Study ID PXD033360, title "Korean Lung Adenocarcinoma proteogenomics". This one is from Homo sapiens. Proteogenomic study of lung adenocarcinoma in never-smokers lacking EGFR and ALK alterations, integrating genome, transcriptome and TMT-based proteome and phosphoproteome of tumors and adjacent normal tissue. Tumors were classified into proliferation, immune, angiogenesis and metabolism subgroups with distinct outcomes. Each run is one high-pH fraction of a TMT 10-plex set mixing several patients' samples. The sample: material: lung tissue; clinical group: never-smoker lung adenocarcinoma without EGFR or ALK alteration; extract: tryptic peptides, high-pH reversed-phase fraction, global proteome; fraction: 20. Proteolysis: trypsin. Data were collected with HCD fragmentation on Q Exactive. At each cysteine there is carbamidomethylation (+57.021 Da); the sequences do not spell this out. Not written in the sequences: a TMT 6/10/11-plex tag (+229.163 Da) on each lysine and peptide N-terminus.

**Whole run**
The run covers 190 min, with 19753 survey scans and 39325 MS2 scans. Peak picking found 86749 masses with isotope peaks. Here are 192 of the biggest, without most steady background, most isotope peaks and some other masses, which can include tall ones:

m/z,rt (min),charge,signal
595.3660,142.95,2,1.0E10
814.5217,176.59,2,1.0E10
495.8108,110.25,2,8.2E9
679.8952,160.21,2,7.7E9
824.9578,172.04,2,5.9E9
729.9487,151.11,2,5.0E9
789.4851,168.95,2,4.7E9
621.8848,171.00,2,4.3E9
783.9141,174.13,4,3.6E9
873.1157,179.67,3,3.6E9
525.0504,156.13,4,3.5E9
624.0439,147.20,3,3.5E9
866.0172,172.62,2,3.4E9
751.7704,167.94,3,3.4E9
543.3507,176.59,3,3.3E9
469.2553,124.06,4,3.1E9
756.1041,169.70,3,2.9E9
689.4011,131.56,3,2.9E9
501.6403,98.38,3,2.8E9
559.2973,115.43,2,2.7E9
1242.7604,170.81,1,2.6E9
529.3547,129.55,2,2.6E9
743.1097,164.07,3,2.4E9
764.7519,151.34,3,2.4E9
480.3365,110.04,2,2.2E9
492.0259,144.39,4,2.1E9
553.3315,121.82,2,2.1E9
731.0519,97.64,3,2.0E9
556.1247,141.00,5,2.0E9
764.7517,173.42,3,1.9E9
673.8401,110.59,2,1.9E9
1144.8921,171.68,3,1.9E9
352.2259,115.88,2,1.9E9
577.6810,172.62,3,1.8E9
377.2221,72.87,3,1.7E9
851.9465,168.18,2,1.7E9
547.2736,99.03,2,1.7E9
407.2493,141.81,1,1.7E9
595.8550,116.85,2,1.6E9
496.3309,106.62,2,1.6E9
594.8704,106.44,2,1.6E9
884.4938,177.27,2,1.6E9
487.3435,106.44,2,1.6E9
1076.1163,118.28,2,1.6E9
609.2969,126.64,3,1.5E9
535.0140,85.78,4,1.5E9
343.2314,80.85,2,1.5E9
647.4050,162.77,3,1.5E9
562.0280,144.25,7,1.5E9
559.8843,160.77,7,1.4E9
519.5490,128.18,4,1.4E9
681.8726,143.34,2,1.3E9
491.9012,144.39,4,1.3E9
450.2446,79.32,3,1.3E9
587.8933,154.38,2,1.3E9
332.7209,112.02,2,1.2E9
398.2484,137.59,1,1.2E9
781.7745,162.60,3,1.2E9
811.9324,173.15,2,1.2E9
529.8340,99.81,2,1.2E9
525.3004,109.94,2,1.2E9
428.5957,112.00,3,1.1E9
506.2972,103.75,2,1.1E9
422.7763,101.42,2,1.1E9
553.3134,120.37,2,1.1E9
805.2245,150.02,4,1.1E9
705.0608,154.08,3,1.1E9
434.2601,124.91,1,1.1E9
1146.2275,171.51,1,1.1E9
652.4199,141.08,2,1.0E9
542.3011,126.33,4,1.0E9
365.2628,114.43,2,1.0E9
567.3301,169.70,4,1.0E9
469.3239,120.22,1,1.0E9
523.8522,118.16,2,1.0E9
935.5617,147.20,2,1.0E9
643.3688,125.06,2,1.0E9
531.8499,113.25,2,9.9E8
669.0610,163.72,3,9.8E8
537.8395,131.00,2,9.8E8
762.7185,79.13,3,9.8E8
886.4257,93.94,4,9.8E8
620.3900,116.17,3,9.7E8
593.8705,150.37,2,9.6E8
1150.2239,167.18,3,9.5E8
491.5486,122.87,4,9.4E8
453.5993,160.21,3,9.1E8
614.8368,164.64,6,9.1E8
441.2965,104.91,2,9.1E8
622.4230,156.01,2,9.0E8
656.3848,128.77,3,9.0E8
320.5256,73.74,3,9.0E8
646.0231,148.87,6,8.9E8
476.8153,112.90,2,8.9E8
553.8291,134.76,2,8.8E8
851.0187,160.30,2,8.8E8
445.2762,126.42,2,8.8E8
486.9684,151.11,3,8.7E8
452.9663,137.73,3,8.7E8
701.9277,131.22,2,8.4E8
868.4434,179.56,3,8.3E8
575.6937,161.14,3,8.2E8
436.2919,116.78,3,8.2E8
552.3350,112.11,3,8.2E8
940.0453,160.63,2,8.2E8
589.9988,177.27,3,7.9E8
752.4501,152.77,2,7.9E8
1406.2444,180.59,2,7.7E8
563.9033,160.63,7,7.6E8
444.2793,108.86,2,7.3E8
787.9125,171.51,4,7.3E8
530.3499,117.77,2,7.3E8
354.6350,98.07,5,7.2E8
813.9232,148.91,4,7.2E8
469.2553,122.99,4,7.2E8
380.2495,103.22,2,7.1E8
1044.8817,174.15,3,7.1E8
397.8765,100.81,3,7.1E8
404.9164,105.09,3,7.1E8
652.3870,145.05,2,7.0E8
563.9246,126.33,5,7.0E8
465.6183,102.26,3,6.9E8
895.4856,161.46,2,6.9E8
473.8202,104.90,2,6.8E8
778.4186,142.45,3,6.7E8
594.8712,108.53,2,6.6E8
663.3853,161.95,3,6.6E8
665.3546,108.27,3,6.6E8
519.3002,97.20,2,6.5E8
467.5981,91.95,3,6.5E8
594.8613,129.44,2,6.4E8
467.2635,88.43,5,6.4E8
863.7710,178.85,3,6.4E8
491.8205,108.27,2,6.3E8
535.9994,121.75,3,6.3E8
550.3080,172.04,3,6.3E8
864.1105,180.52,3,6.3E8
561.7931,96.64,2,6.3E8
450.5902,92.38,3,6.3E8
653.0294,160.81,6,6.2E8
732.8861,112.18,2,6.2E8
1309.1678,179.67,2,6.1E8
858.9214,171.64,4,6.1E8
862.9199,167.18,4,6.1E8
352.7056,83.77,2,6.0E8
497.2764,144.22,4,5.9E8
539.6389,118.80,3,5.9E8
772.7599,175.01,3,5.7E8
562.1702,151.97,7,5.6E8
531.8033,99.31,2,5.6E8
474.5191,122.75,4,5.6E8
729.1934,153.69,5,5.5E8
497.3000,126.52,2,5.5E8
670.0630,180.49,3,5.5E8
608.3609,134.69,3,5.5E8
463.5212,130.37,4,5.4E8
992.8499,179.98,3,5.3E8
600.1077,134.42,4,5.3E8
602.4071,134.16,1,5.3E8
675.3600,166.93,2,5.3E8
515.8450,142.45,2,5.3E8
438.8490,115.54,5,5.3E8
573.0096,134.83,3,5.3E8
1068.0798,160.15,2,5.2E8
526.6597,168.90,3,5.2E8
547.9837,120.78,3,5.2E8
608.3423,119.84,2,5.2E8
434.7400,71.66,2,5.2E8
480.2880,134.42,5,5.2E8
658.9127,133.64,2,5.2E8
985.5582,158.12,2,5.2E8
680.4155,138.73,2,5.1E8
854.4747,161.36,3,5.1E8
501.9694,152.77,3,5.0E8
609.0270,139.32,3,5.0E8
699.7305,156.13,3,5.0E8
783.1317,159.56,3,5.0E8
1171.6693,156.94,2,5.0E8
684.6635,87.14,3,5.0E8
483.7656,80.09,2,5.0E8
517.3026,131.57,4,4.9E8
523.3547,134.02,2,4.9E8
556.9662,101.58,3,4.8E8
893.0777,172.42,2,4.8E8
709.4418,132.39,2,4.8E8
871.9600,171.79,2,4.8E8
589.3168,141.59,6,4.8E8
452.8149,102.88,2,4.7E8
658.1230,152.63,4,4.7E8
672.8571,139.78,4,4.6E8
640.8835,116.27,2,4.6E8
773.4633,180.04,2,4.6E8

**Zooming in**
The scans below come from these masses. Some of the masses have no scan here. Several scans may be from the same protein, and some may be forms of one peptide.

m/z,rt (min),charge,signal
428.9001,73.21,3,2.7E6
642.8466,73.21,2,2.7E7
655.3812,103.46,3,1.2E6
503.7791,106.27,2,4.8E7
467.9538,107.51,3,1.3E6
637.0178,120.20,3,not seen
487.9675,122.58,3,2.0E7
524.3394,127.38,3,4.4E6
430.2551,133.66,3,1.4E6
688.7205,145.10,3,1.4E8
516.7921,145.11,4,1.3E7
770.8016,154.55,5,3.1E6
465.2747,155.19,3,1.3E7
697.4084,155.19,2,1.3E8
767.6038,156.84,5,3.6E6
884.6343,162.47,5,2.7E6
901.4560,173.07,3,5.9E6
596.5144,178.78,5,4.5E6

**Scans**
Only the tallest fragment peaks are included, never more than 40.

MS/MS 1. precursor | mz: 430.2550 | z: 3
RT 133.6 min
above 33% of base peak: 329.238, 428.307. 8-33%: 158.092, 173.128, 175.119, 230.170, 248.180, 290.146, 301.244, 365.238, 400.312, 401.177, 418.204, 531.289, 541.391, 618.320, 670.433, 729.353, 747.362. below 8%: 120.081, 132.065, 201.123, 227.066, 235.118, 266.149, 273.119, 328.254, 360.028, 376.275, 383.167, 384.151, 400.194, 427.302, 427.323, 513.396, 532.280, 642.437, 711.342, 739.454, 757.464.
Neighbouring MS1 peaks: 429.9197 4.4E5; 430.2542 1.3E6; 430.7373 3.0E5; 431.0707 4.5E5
Possible peptides:
- VVIESLQDR picked at isotope +1 (prob. 99%)
Protein: Collagen alpha-1(XIV) chain (COL14A1, Q05707)
Ion assignments: 158.092 -> y1-NH3; 173.128 -> internal SL-CO; 175.119 -> y1; 201.123 -> internal SL; 230.170 -> intact tag; 266.149 -> y4++; 273.119 -> y2-NH3; 290.146 -> y2; 301.244 -> a1; 329.238 -> b1; 400.194 -> y3-H2O; 400.312 -> a2; 401.177 -> y3-NH3; 418.204 -> y3; 428.307 -> b2; 513.396 -> a3; 531.289 -> y4; 541.391 -> b3; 618.320 -> y5; 642.437 -> a4; 670.433 -> b4; 729.353 -> y6-H2O; 739.454 -> b5-H2O; 747.362 -> y6; 757.464 -> b5

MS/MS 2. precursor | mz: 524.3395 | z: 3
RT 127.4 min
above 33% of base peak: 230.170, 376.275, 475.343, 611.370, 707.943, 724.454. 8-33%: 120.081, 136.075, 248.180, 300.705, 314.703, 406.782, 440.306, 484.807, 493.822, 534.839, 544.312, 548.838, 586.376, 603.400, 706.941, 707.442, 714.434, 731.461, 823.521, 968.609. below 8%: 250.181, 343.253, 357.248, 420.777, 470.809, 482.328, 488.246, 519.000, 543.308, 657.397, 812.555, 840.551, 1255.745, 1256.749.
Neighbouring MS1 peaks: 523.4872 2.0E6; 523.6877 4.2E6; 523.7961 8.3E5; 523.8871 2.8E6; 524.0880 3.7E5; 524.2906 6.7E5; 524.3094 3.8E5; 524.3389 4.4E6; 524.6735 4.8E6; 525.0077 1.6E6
Possible peptides:
- IREIVQQVK (prob. 99%)
Protein: Insulin-like growth factor 2 mRNA-binding protein 2 (IGF2BP2, Q9Y6M1)
Ion assignments: 230.170 -> intact tag; 250.181 -> b2++; 314.703 -> b3++; 343.253 -> b1; 376.275 -> y1; 420.777 -> b5++; 475.343 -> y2; 482.328 -> b2-NH3; 484.807 -> b6++; 548.838 -> b7++; 586.376 -> y3-NH3; 603.400 -> y3; 611.370 -> b3-NH3; 714.434 -> y4-NH3; 724.454 -> b4-NH3; 731.461 -> y4; 812.555 -> a5; 823.521 -> b5-NH3; 840.551 -> b5; 968.609 -> b6

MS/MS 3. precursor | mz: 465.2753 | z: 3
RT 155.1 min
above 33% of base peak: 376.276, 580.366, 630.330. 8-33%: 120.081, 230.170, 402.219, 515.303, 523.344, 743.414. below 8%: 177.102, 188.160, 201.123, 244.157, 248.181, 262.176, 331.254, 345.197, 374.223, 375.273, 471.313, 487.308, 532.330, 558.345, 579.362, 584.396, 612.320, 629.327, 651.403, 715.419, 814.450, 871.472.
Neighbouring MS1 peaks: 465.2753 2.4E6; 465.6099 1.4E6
Possible peptides:
- DGIDLAGFK (prob. 99%)
Protein: Collagen alpha-1(XIV) chain (COL14A1, Q05707)
Ion assignments: 120.081 -> immonium F; 230.170 -> intact tag; 262.176 -> y2++; 345.197 -> b1; 374.223 -> a2; 376.276 -> y1; 402.219 -> b2; 487.308 -> a3; 515.303 -> b3; 523.344 -> y2; 580.366 -> y3; 612.320 -> b4-H2O; 630.330 -> b4; 651.403 -> y4; 715.419 -> a5; 743.414 -> b5; 814.450 -> b6; 871.472 -> b7

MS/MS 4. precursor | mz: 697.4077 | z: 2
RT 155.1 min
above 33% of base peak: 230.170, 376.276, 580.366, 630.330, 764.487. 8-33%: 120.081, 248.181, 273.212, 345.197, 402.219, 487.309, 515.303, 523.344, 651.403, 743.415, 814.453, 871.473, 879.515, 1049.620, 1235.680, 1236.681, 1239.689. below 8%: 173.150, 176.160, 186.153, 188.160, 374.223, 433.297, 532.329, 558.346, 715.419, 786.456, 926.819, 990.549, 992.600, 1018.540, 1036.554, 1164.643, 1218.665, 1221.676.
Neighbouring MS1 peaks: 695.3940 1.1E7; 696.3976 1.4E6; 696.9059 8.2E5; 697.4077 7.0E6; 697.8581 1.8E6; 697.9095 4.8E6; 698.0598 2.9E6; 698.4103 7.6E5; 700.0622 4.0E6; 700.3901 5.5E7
The same neutral mass as scan 3, in a different charge state and at about the same time. The peaks in common include scan 3's b4, b5, b6, b7, y1, y2, y3 and y4.
Possible peptides:
- DGIDLAGFK (prob. 99%)
Protein: Collagen alpha-1(XIV) chain (COL14A1, Q05707)
Ion assignments: 120.081 -> immonium F; 230.170 -> intact tag; 345.197 -> b1; 374.223 -> a2; 376.276 -> y1; 402.219 -> b2; 487.309 -> a3; 515.303 -> b3; 523.344 -> y2; 580.366 -> y3; 630.330 -> b4; 651.403 -> y4; 715.419 -> a5; 743.415 -> b5; 764.487 -> y5; 786.456 -> a6; 814.453 -> b6; 871.473 -> b7; 879.515 -> y6; 990.549 -> a8; 992.600 -> y7; 1018.540 -> b8; 1049.620 -> y8

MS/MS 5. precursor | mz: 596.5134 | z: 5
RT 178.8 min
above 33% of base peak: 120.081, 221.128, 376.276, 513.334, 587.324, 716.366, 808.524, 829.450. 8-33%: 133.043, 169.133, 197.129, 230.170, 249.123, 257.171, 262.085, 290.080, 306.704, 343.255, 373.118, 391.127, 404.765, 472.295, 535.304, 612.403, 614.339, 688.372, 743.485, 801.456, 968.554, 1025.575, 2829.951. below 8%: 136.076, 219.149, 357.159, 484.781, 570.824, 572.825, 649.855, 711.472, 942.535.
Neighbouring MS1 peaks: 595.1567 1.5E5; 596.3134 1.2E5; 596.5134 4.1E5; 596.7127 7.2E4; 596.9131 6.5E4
Possible peptides:
- IEDELITFVCETASATCPVVHK picked at isotope +1 (prob. 99%)
Protein: Collagen alpha-1(XIV) chain (COL14A1, Q05707)
Ion assignments: 120.081 -> immonium F; 133.043 -> immonium C(cam); 169.133 -> internal PV-CO; 197.129 -> internal PV; 221.128 -> internal TF-CO; 230.170 -> intact tag; 249.123 -> internal TF; 257.171 -> y2++; 262.085 -> internal TC; 290.080 -> internal CE; 306.704 -> y3++; 343.255 -> b1; 357.159 -> internal CPV; 373.118 -> internal CET-H2O; 376.276 -> y1; 391.127 -> internal CET; 404.765 -> y5++; 472.295 -> b2; 484.781 -> y6++; 513.334 -> y2; 535.304 -> y7++; 570.824 -> y8++; 587.324 -> b3; 612.403 -> y3; 614.339 -> y9++; 649.855 -> y10++; 688.372 -> a4; 711.472 -> y4; 716.366 -> b4; 801.456 -> a5; 808.524 -> y5; 829.450 -> b5; 942.535 -> b6; 968.554 -> y6; 1025.575 -> b7-H2O

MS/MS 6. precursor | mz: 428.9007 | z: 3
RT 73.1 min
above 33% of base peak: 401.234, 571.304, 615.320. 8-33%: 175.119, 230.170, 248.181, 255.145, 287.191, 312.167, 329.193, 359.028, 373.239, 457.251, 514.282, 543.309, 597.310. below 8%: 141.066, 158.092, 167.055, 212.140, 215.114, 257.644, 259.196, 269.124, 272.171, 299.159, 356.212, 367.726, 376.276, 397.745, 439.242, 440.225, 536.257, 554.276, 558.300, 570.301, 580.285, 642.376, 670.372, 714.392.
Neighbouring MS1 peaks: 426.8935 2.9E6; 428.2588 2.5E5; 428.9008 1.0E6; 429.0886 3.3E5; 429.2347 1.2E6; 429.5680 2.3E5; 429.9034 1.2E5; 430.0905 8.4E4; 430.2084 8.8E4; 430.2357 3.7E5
Possible peptides:
- GNP[+15.9949]GVGTQGPR (prob. 90%)
Protein: Collagen alpha-1(XIV) chain (COL14A1, Q05707)
Ion assignments: 158.092 -> y1-NH3; 175.119 -> y1; 230.170 -> intact tag; 255.145 -> y2-NH3; 259.196 -> a1; 272.171 -> y2; 287.191 -> b1; 299.159 -> y6-H2O++; 312.167 -> y3-NH3; 329.193 -> y3; 373.239 -> a2; 401.234 -> b2; 439.242 -> y4-H2O; 440.225 -> y4-NH3; 457.251 -> y4; 514.282 -> b3; 543.309 -> a4; 554.276 -> b4-NH3; 558.300 -> y5; 571.304 -> b4; 597.310 -> y6-H2O; 615.320 -> y6; 642.376 -> a5; 670.372 -> b5; 714.392 -> y7

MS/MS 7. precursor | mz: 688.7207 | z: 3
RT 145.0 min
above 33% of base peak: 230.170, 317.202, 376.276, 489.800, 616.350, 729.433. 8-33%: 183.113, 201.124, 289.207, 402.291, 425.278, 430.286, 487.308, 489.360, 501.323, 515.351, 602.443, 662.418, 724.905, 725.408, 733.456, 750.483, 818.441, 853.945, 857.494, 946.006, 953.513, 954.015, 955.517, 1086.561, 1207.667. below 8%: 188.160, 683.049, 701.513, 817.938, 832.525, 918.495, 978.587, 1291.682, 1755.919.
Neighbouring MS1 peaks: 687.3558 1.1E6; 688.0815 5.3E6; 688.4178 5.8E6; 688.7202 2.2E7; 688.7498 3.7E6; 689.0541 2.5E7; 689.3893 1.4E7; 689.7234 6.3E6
Possible peptides:
- SLADLQNDEVAFRK (prob. 99%)
Protein: Small ribosomal subunit protein eS1 (RPS3A, P61247)
Ion assignments: 230.170 -> intact tag; 289.207 -> a1; 317.202 -> b1; 376.276 -> y1; 402.291 -> a2; 425.278 -> y5++; 430.286 -> b2; 489.800 -> y6++; 501.323 -> b3; 515.351 -> y2-NH3; 616.350 -> b4; 662.418 -> y3-NH3; 683.049 -> prec-NH3+++; 724.905 -> y10++; 725.408 -> y10++ 13C; 729.433 -> b5; 733.456 -> y4-NH3; 750.483 -> y4; 817.938 -> y12++; 818.441 -> y12++ 13C; 832.525 -> y5-NH3; 857.494 -> b6; 978.587 -> y6; 1086.561 -> b8; 1207.667 -> y8

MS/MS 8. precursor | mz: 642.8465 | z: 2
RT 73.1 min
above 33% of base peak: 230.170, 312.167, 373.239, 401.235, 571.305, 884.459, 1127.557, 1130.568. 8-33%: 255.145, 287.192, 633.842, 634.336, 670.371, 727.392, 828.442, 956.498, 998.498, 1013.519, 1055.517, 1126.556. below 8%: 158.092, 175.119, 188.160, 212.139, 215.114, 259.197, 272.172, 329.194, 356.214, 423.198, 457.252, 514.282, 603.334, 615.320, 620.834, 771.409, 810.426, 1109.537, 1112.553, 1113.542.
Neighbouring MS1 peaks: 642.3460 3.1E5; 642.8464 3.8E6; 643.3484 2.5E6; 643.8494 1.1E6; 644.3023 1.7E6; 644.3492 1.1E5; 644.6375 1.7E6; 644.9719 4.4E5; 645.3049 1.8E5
Same neutral mass as scan 6, in a different charge state and at about the same time. Shared peaks include scan 6's b3, b4, b5, y1, y2, y3, y4 and y6.
Possible peptides:
- GNP[+15.9949]GVGTQGPR (prob. 90%)
Protein: Collagen alpha-1(XIV) chain (COL14A1, Q05707)
Ion assignments: 158.092 -> y1-NH3; 175.119 -> y1; 230.170 -> intact tag; 255.145 -> y2-NH3; 259.197 -> a1; 272.172 -> y2; 287.192 -> b1; 312.167 -> y3-NH3; 329.194 -> y3; 373.239 -> a2; 401.235 -> b2; 457.252 -> y4; 514.282 -> b3; 571.305 -> b4; 615.320 -> y6; 633.842 -> prec-H2O++; 634.336 -> prec-NH3++; 670.371 -> b5; 727.392 -> b6; 771.409 -> y8; 810.426 -> b7-H2O; 828.442 -> b7; 884.459 -> y9; 956.498 -> b8; 998.498 -> y10; 1013.519 -> b9

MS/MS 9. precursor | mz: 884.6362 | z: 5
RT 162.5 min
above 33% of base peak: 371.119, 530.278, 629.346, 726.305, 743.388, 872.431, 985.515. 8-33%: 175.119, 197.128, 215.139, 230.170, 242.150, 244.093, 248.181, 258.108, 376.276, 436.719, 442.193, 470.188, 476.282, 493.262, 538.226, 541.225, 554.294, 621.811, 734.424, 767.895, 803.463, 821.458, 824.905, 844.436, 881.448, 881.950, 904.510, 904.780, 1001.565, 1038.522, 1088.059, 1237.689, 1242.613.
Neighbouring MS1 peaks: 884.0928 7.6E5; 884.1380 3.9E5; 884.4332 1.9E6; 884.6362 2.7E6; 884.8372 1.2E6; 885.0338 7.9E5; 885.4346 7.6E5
Possible peptides:
- NADVNELQEIASEPDSTHVYNVAEFDLM[+15.9949]HTVVESLTR picked at isotope +1 (prob. 75%)
- NADVNELQEIASEP[+15.9949]DSTHVYNVAEFDLMHTVVESLTR picked at isotope +1 (prob. 10%)
Too few site-determining ions to place the modification firmly.
Protein: Collagen alpha-1(XIV) chain (COL14A1, Q05707)
Ion assignments (top candidate): 175.119 -> y1; 230.170 -> intact tag; 476.282 -> y4; 530.278 -> b3; 538.226 -> internal PDSTH; 629.346 -> b4; 743.388 -> b5; 803.463 -> y7; 844.436 -> a6; 872.431 -> b6; 904.510 -> y8; 985.515 -> b7; 1237.689 -> y11-CH4SO; 1242.613 -> b9

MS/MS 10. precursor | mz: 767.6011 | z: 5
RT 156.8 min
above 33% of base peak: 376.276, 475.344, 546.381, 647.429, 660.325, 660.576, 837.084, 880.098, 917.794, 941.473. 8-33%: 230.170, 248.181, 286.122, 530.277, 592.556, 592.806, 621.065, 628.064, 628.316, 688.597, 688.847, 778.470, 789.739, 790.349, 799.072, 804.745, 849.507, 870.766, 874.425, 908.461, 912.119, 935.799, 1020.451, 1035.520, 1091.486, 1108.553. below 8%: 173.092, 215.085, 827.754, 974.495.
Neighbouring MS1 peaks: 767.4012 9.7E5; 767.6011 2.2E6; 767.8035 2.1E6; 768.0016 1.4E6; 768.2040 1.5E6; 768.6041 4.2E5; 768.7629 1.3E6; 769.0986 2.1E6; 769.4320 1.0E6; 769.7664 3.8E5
Possible peptides:
- GQDMETEAHQNKLEEM[+15.9949]INELAVAMTAVK (prob. 90%)
Protein: Transmembrane emp24 domain-containing protein 2 (TMED2, Q15363)
Ion assignments: 173.092 -> internal TA; 230.170 -> intact tag; 376.276 -> y1; 475.344 -> y2; 530.277 -> b3; 546.381 -> y3; 647.429 -> y4; 778.470 -> y5; 849.507 -> y6; 1020.451 -> b7; 1035.520 -> b14++; 1091.486 -> b8

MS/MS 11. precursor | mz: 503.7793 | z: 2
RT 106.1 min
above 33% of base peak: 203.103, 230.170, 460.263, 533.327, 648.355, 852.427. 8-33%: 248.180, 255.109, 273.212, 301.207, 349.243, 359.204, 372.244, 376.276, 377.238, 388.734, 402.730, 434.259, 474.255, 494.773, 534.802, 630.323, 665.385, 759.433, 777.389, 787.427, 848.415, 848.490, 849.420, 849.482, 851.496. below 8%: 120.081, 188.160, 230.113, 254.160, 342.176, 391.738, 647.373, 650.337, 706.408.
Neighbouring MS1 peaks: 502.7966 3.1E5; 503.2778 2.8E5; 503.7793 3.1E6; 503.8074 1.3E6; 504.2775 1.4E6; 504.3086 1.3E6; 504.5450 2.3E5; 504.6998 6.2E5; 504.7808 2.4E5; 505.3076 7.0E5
Possible peptides:
- FGVDRPS (prob. 50%)
Protein: Ubiquitin/ISG15-conjugating enzyme E2 L6 (UBE2L6, O14933), if the peptide is right
Ion assignments: 120.081 -> immonium F; 203.103 -> y2; 230.170 -> intact tag; 342.176 -> y3-NH3; 349.243 -> a1; 359.204 -> y3; 377.238 -> b1; 402.730 -> b5++; 434.259 -> b2; 494.773 -> prec-H2O++; 533.327 -> b3; 630.323 -> y6; 648.355 -> b4; 787.427 -> b5-NH3

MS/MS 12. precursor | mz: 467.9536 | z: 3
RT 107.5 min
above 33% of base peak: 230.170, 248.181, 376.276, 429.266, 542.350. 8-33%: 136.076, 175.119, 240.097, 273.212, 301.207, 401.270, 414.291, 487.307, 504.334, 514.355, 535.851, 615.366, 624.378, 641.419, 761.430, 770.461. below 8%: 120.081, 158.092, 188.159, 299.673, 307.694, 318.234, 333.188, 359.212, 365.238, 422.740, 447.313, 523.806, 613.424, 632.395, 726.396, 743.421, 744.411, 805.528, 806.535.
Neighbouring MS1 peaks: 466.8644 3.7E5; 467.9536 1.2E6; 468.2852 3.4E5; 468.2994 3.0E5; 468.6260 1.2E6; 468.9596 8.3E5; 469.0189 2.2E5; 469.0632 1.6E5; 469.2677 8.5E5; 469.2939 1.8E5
Possible peptides:
- AQLVEQQK (prob. 99%)
Protein: SLIT-ROBO Rho GTPase-activating protein 1 (SRGAP1, Q7Z6B7)
Ion assignments: 230.170 -> intact tag; 273.212 -> a1; 301.207 -> b1; 376.276 -> y1; 401.270 -> a2; 429.266 -> b2; 504.334 -> y2; 514.355 -> a3; 542.350 -> b3; 613.424 -> a4; 615.366 -> y3-NH3; 632.395 -> y3; 641.419 -> b4; 743.421 -> y4-H2O; 744.411 -> y4-NH3; 761.430 -> y4; 770.461 -> b5

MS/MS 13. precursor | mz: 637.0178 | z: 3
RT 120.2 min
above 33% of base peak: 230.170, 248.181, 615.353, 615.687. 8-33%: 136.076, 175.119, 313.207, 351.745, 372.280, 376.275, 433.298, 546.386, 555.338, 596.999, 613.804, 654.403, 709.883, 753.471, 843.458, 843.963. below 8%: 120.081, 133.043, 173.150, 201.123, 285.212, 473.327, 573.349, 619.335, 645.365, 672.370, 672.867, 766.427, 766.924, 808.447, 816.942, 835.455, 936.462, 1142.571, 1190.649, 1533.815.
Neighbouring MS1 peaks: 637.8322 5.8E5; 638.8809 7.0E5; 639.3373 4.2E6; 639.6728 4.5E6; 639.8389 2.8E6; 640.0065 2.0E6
Possible peptides:
- M[+15.9949]IEVVCNDRLGK picked at isotope +1 (prob. 99%)
Protein: Ubiquitin-like protein 5 (UBL5, Q9BZL1)
Ion assignments: 133.043 -> immonium C(cam); 230.170 -> intact tag; 351.745 -> y4++; 376.275 -> y1; 433.298 -> y2; 546.386 -> y3; 555.338 -> b3-CH4SO; 615.353 -> prec-CH4SO+++; 615.687 -> prec-CH4SO+++ 13C; 619.335 -> b3; 645.365 -> y9++; 654.403 -> b4-CH4SO; 709.883 -> y10++; 753.471 -> b5-CH4SO; 766.427 -> y11++; 766.924 -> y11++ 13C; 1142.571 -> b8-CH4SO; 1190.649 -> y8

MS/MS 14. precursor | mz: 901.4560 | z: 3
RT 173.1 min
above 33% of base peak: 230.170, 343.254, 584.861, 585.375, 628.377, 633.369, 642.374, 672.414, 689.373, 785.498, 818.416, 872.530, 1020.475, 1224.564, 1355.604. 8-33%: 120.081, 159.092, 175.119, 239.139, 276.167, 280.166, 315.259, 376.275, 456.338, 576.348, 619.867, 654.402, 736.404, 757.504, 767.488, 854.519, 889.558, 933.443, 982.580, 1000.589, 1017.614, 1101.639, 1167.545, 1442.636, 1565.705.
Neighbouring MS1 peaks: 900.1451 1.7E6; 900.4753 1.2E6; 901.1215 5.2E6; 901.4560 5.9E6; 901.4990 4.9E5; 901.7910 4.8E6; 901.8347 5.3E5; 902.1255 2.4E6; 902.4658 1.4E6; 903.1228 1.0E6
Possible peptides:
- LIESLSQM[+15.9949]LSMGFSDEGGWLTR (prob. 90%)
Protein: Sequestosome-1 (SQSTM1, Q13501)
Ion assignments: 120.081 -> immonium F; 159.092 -> immonium W; 175.119 -> y1; 230.170 -> intact tag; 276.167 -> y2; 315.259 -> a1; 343.254 -> b1; 456.338 -> b2; 585.375 -> b3; 654.402 -> b4-H2O; 672.414 -> b4; 689.373 -> y6; 757.504 -> a5; 767.488 -> b5-H2O; 785.498 -> b5; 818.416 -> y7; 854.519 -> b6-H2O; 872.530 -> b6; 933.443 -> y8; 982.580 -> b7-H2O; 1000.589 -> b7; 1020.475 -> y9; 1167.545 -> y10; 1224.564 -> y11; 1355.604 -> y12; 1442.636 -> y13

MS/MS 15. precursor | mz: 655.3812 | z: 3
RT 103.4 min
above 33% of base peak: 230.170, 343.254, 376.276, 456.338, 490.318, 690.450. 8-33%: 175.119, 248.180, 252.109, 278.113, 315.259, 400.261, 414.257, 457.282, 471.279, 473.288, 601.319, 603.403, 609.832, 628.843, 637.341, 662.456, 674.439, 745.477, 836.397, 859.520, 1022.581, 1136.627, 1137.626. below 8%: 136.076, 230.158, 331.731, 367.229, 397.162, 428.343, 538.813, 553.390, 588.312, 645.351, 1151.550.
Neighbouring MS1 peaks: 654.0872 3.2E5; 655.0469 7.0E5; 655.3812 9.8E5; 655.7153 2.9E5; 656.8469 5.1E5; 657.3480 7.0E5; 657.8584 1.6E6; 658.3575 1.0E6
Possible peptides:
- IIPHHNYNAAINK picked at isotope +1 (prob. 99%)
Protein: Coagulation factor IX (F9, P00740)
Ion assignments: 136.076 -> immonium Y; 230.170 -> intact tag; 252.109 -> internal HN; 278.113 -> internal NY; 315.259 -> a1; 343.254 -> b1; 376.276 -> y1; 414.257 -> b5++; 428.343 -> a2; 456.338 -> b2; 471.279 -> b6++; 473.288 -> y2-NH3; 490.318 -> y2; 553.390 -> b3; 601.319 -> b8-NH3++; 603.403 -> y3; 609.832 -> b8++; 637.341 -> y9++; 645.351 -> b9++; 662.456 -> a4; 674.439 -> y4; 690.450 -> b4; 745.477 -> y5; 859.520 -> y6; 1022.581 -> y7; 1136.627 -> y8; 1137.626 -> y8 13C

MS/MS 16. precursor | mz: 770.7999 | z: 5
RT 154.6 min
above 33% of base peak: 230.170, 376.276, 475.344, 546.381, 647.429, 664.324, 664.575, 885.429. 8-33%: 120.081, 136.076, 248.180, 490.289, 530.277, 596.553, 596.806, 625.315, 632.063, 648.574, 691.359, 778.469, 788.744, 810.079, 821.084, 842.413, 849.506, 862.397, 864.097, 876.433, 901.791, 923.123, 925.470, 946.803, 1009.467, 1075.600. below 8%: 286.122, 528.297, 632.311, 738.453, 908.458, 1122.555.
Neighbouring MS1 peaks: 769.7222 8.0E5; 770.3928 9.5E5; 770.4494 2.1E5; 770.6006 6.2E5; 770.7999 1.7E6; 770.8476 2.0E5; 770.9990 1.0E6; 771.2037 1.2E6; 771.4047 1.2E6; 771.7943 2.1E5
Against scan 10, the neutral mass is about 15.99 Da heavier. The peaks in common include that scan's b3, y1, y2, y3, y4, y5 and y6.
Possible peptides:
- GQDM[+15.9949]ETEAHQNKLEEM[+15.9949]INELAVAMTAVK (prob. 90%)
Protein: Transmembrane emp24 domain-containing protein 2 (TMED2, Q15363)
Ion assignments: 230.170 -> intact tag; 376.276 -> y1; 475.344 -> y2; 530.277 -> b3; 546.381 -> y3; 647.429 -> y4; 778.469 -> y5; 849.506 -> y6

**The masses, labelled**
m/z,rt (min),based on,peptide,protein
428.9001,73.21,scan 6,GNP[+15.9949]GVGTQGPR,COL14A1
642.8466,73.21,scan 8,GNP[+15.9949]GVGTQGPR,COL14A1
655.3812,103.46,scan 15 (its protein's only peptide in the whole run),IIPHHNYNAAINK picked at isotope +1,F9 (rests on one peptide)
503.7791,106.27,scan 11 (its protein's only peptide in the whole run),FGVDRPS (only a guess),"UBE2L6, if the peptide is right (rests on one peptide)"
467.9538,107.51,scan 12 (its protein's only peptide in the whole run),AQLVEQQK,SRGAP1 (rests on one peptide)
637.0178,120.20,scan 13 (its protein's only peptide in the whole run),M[+15.9949]IEVVCNDRLGK picked at isotope +1,UBL5 (rests on one peptide)
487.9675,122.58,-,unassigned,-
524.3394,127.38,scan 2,IREIVQQVK,IGF2BP2
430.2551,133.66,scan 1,VVIESLQDR picked at isotope +1,COL14A1
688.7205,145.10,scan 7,SLADLQNDEVAFRK,RPS3A
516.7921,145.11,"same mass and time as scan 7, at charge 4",SLADLQNDEVAFRK,RPS3A
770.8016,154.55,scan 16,GQDM[+15.9949]ETEAHQNKLEEM[+15.9949]INELAVAMTAVK,TMED2
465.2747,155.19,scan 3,DGIDLAGFK,COL14A1
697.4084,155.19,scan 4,DGIDLAGFK,COL14A1
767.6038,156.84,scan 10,GQDMETEAHQNKLEEM[+15.9949]INELAVAMTAVK,TMED2
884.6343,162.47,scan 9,NADVNELQEIASEPDSTHVYNVAEFDLM[+15.9949]HTVVESLTR picked at isotope +1 (site uncertain),COL14A1
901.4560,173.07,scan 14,LIESLSQM[+15.9949]LSMGFSDEGGWLTR,SQSTM1
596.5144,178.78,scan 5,IEDELITFVCETASATCPVVHK picked at isotope +1,COL14A1

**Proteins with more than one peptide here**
- Scans 1, 3, 4, 5, 6, 8 and 9: 5 peptides of Collagen alpha-1(XIV) chain (COL14A1, Q05707). These scans cover residues 296-332, 950-958, 1201-1231 and 1702-1712 of its 1796 residues.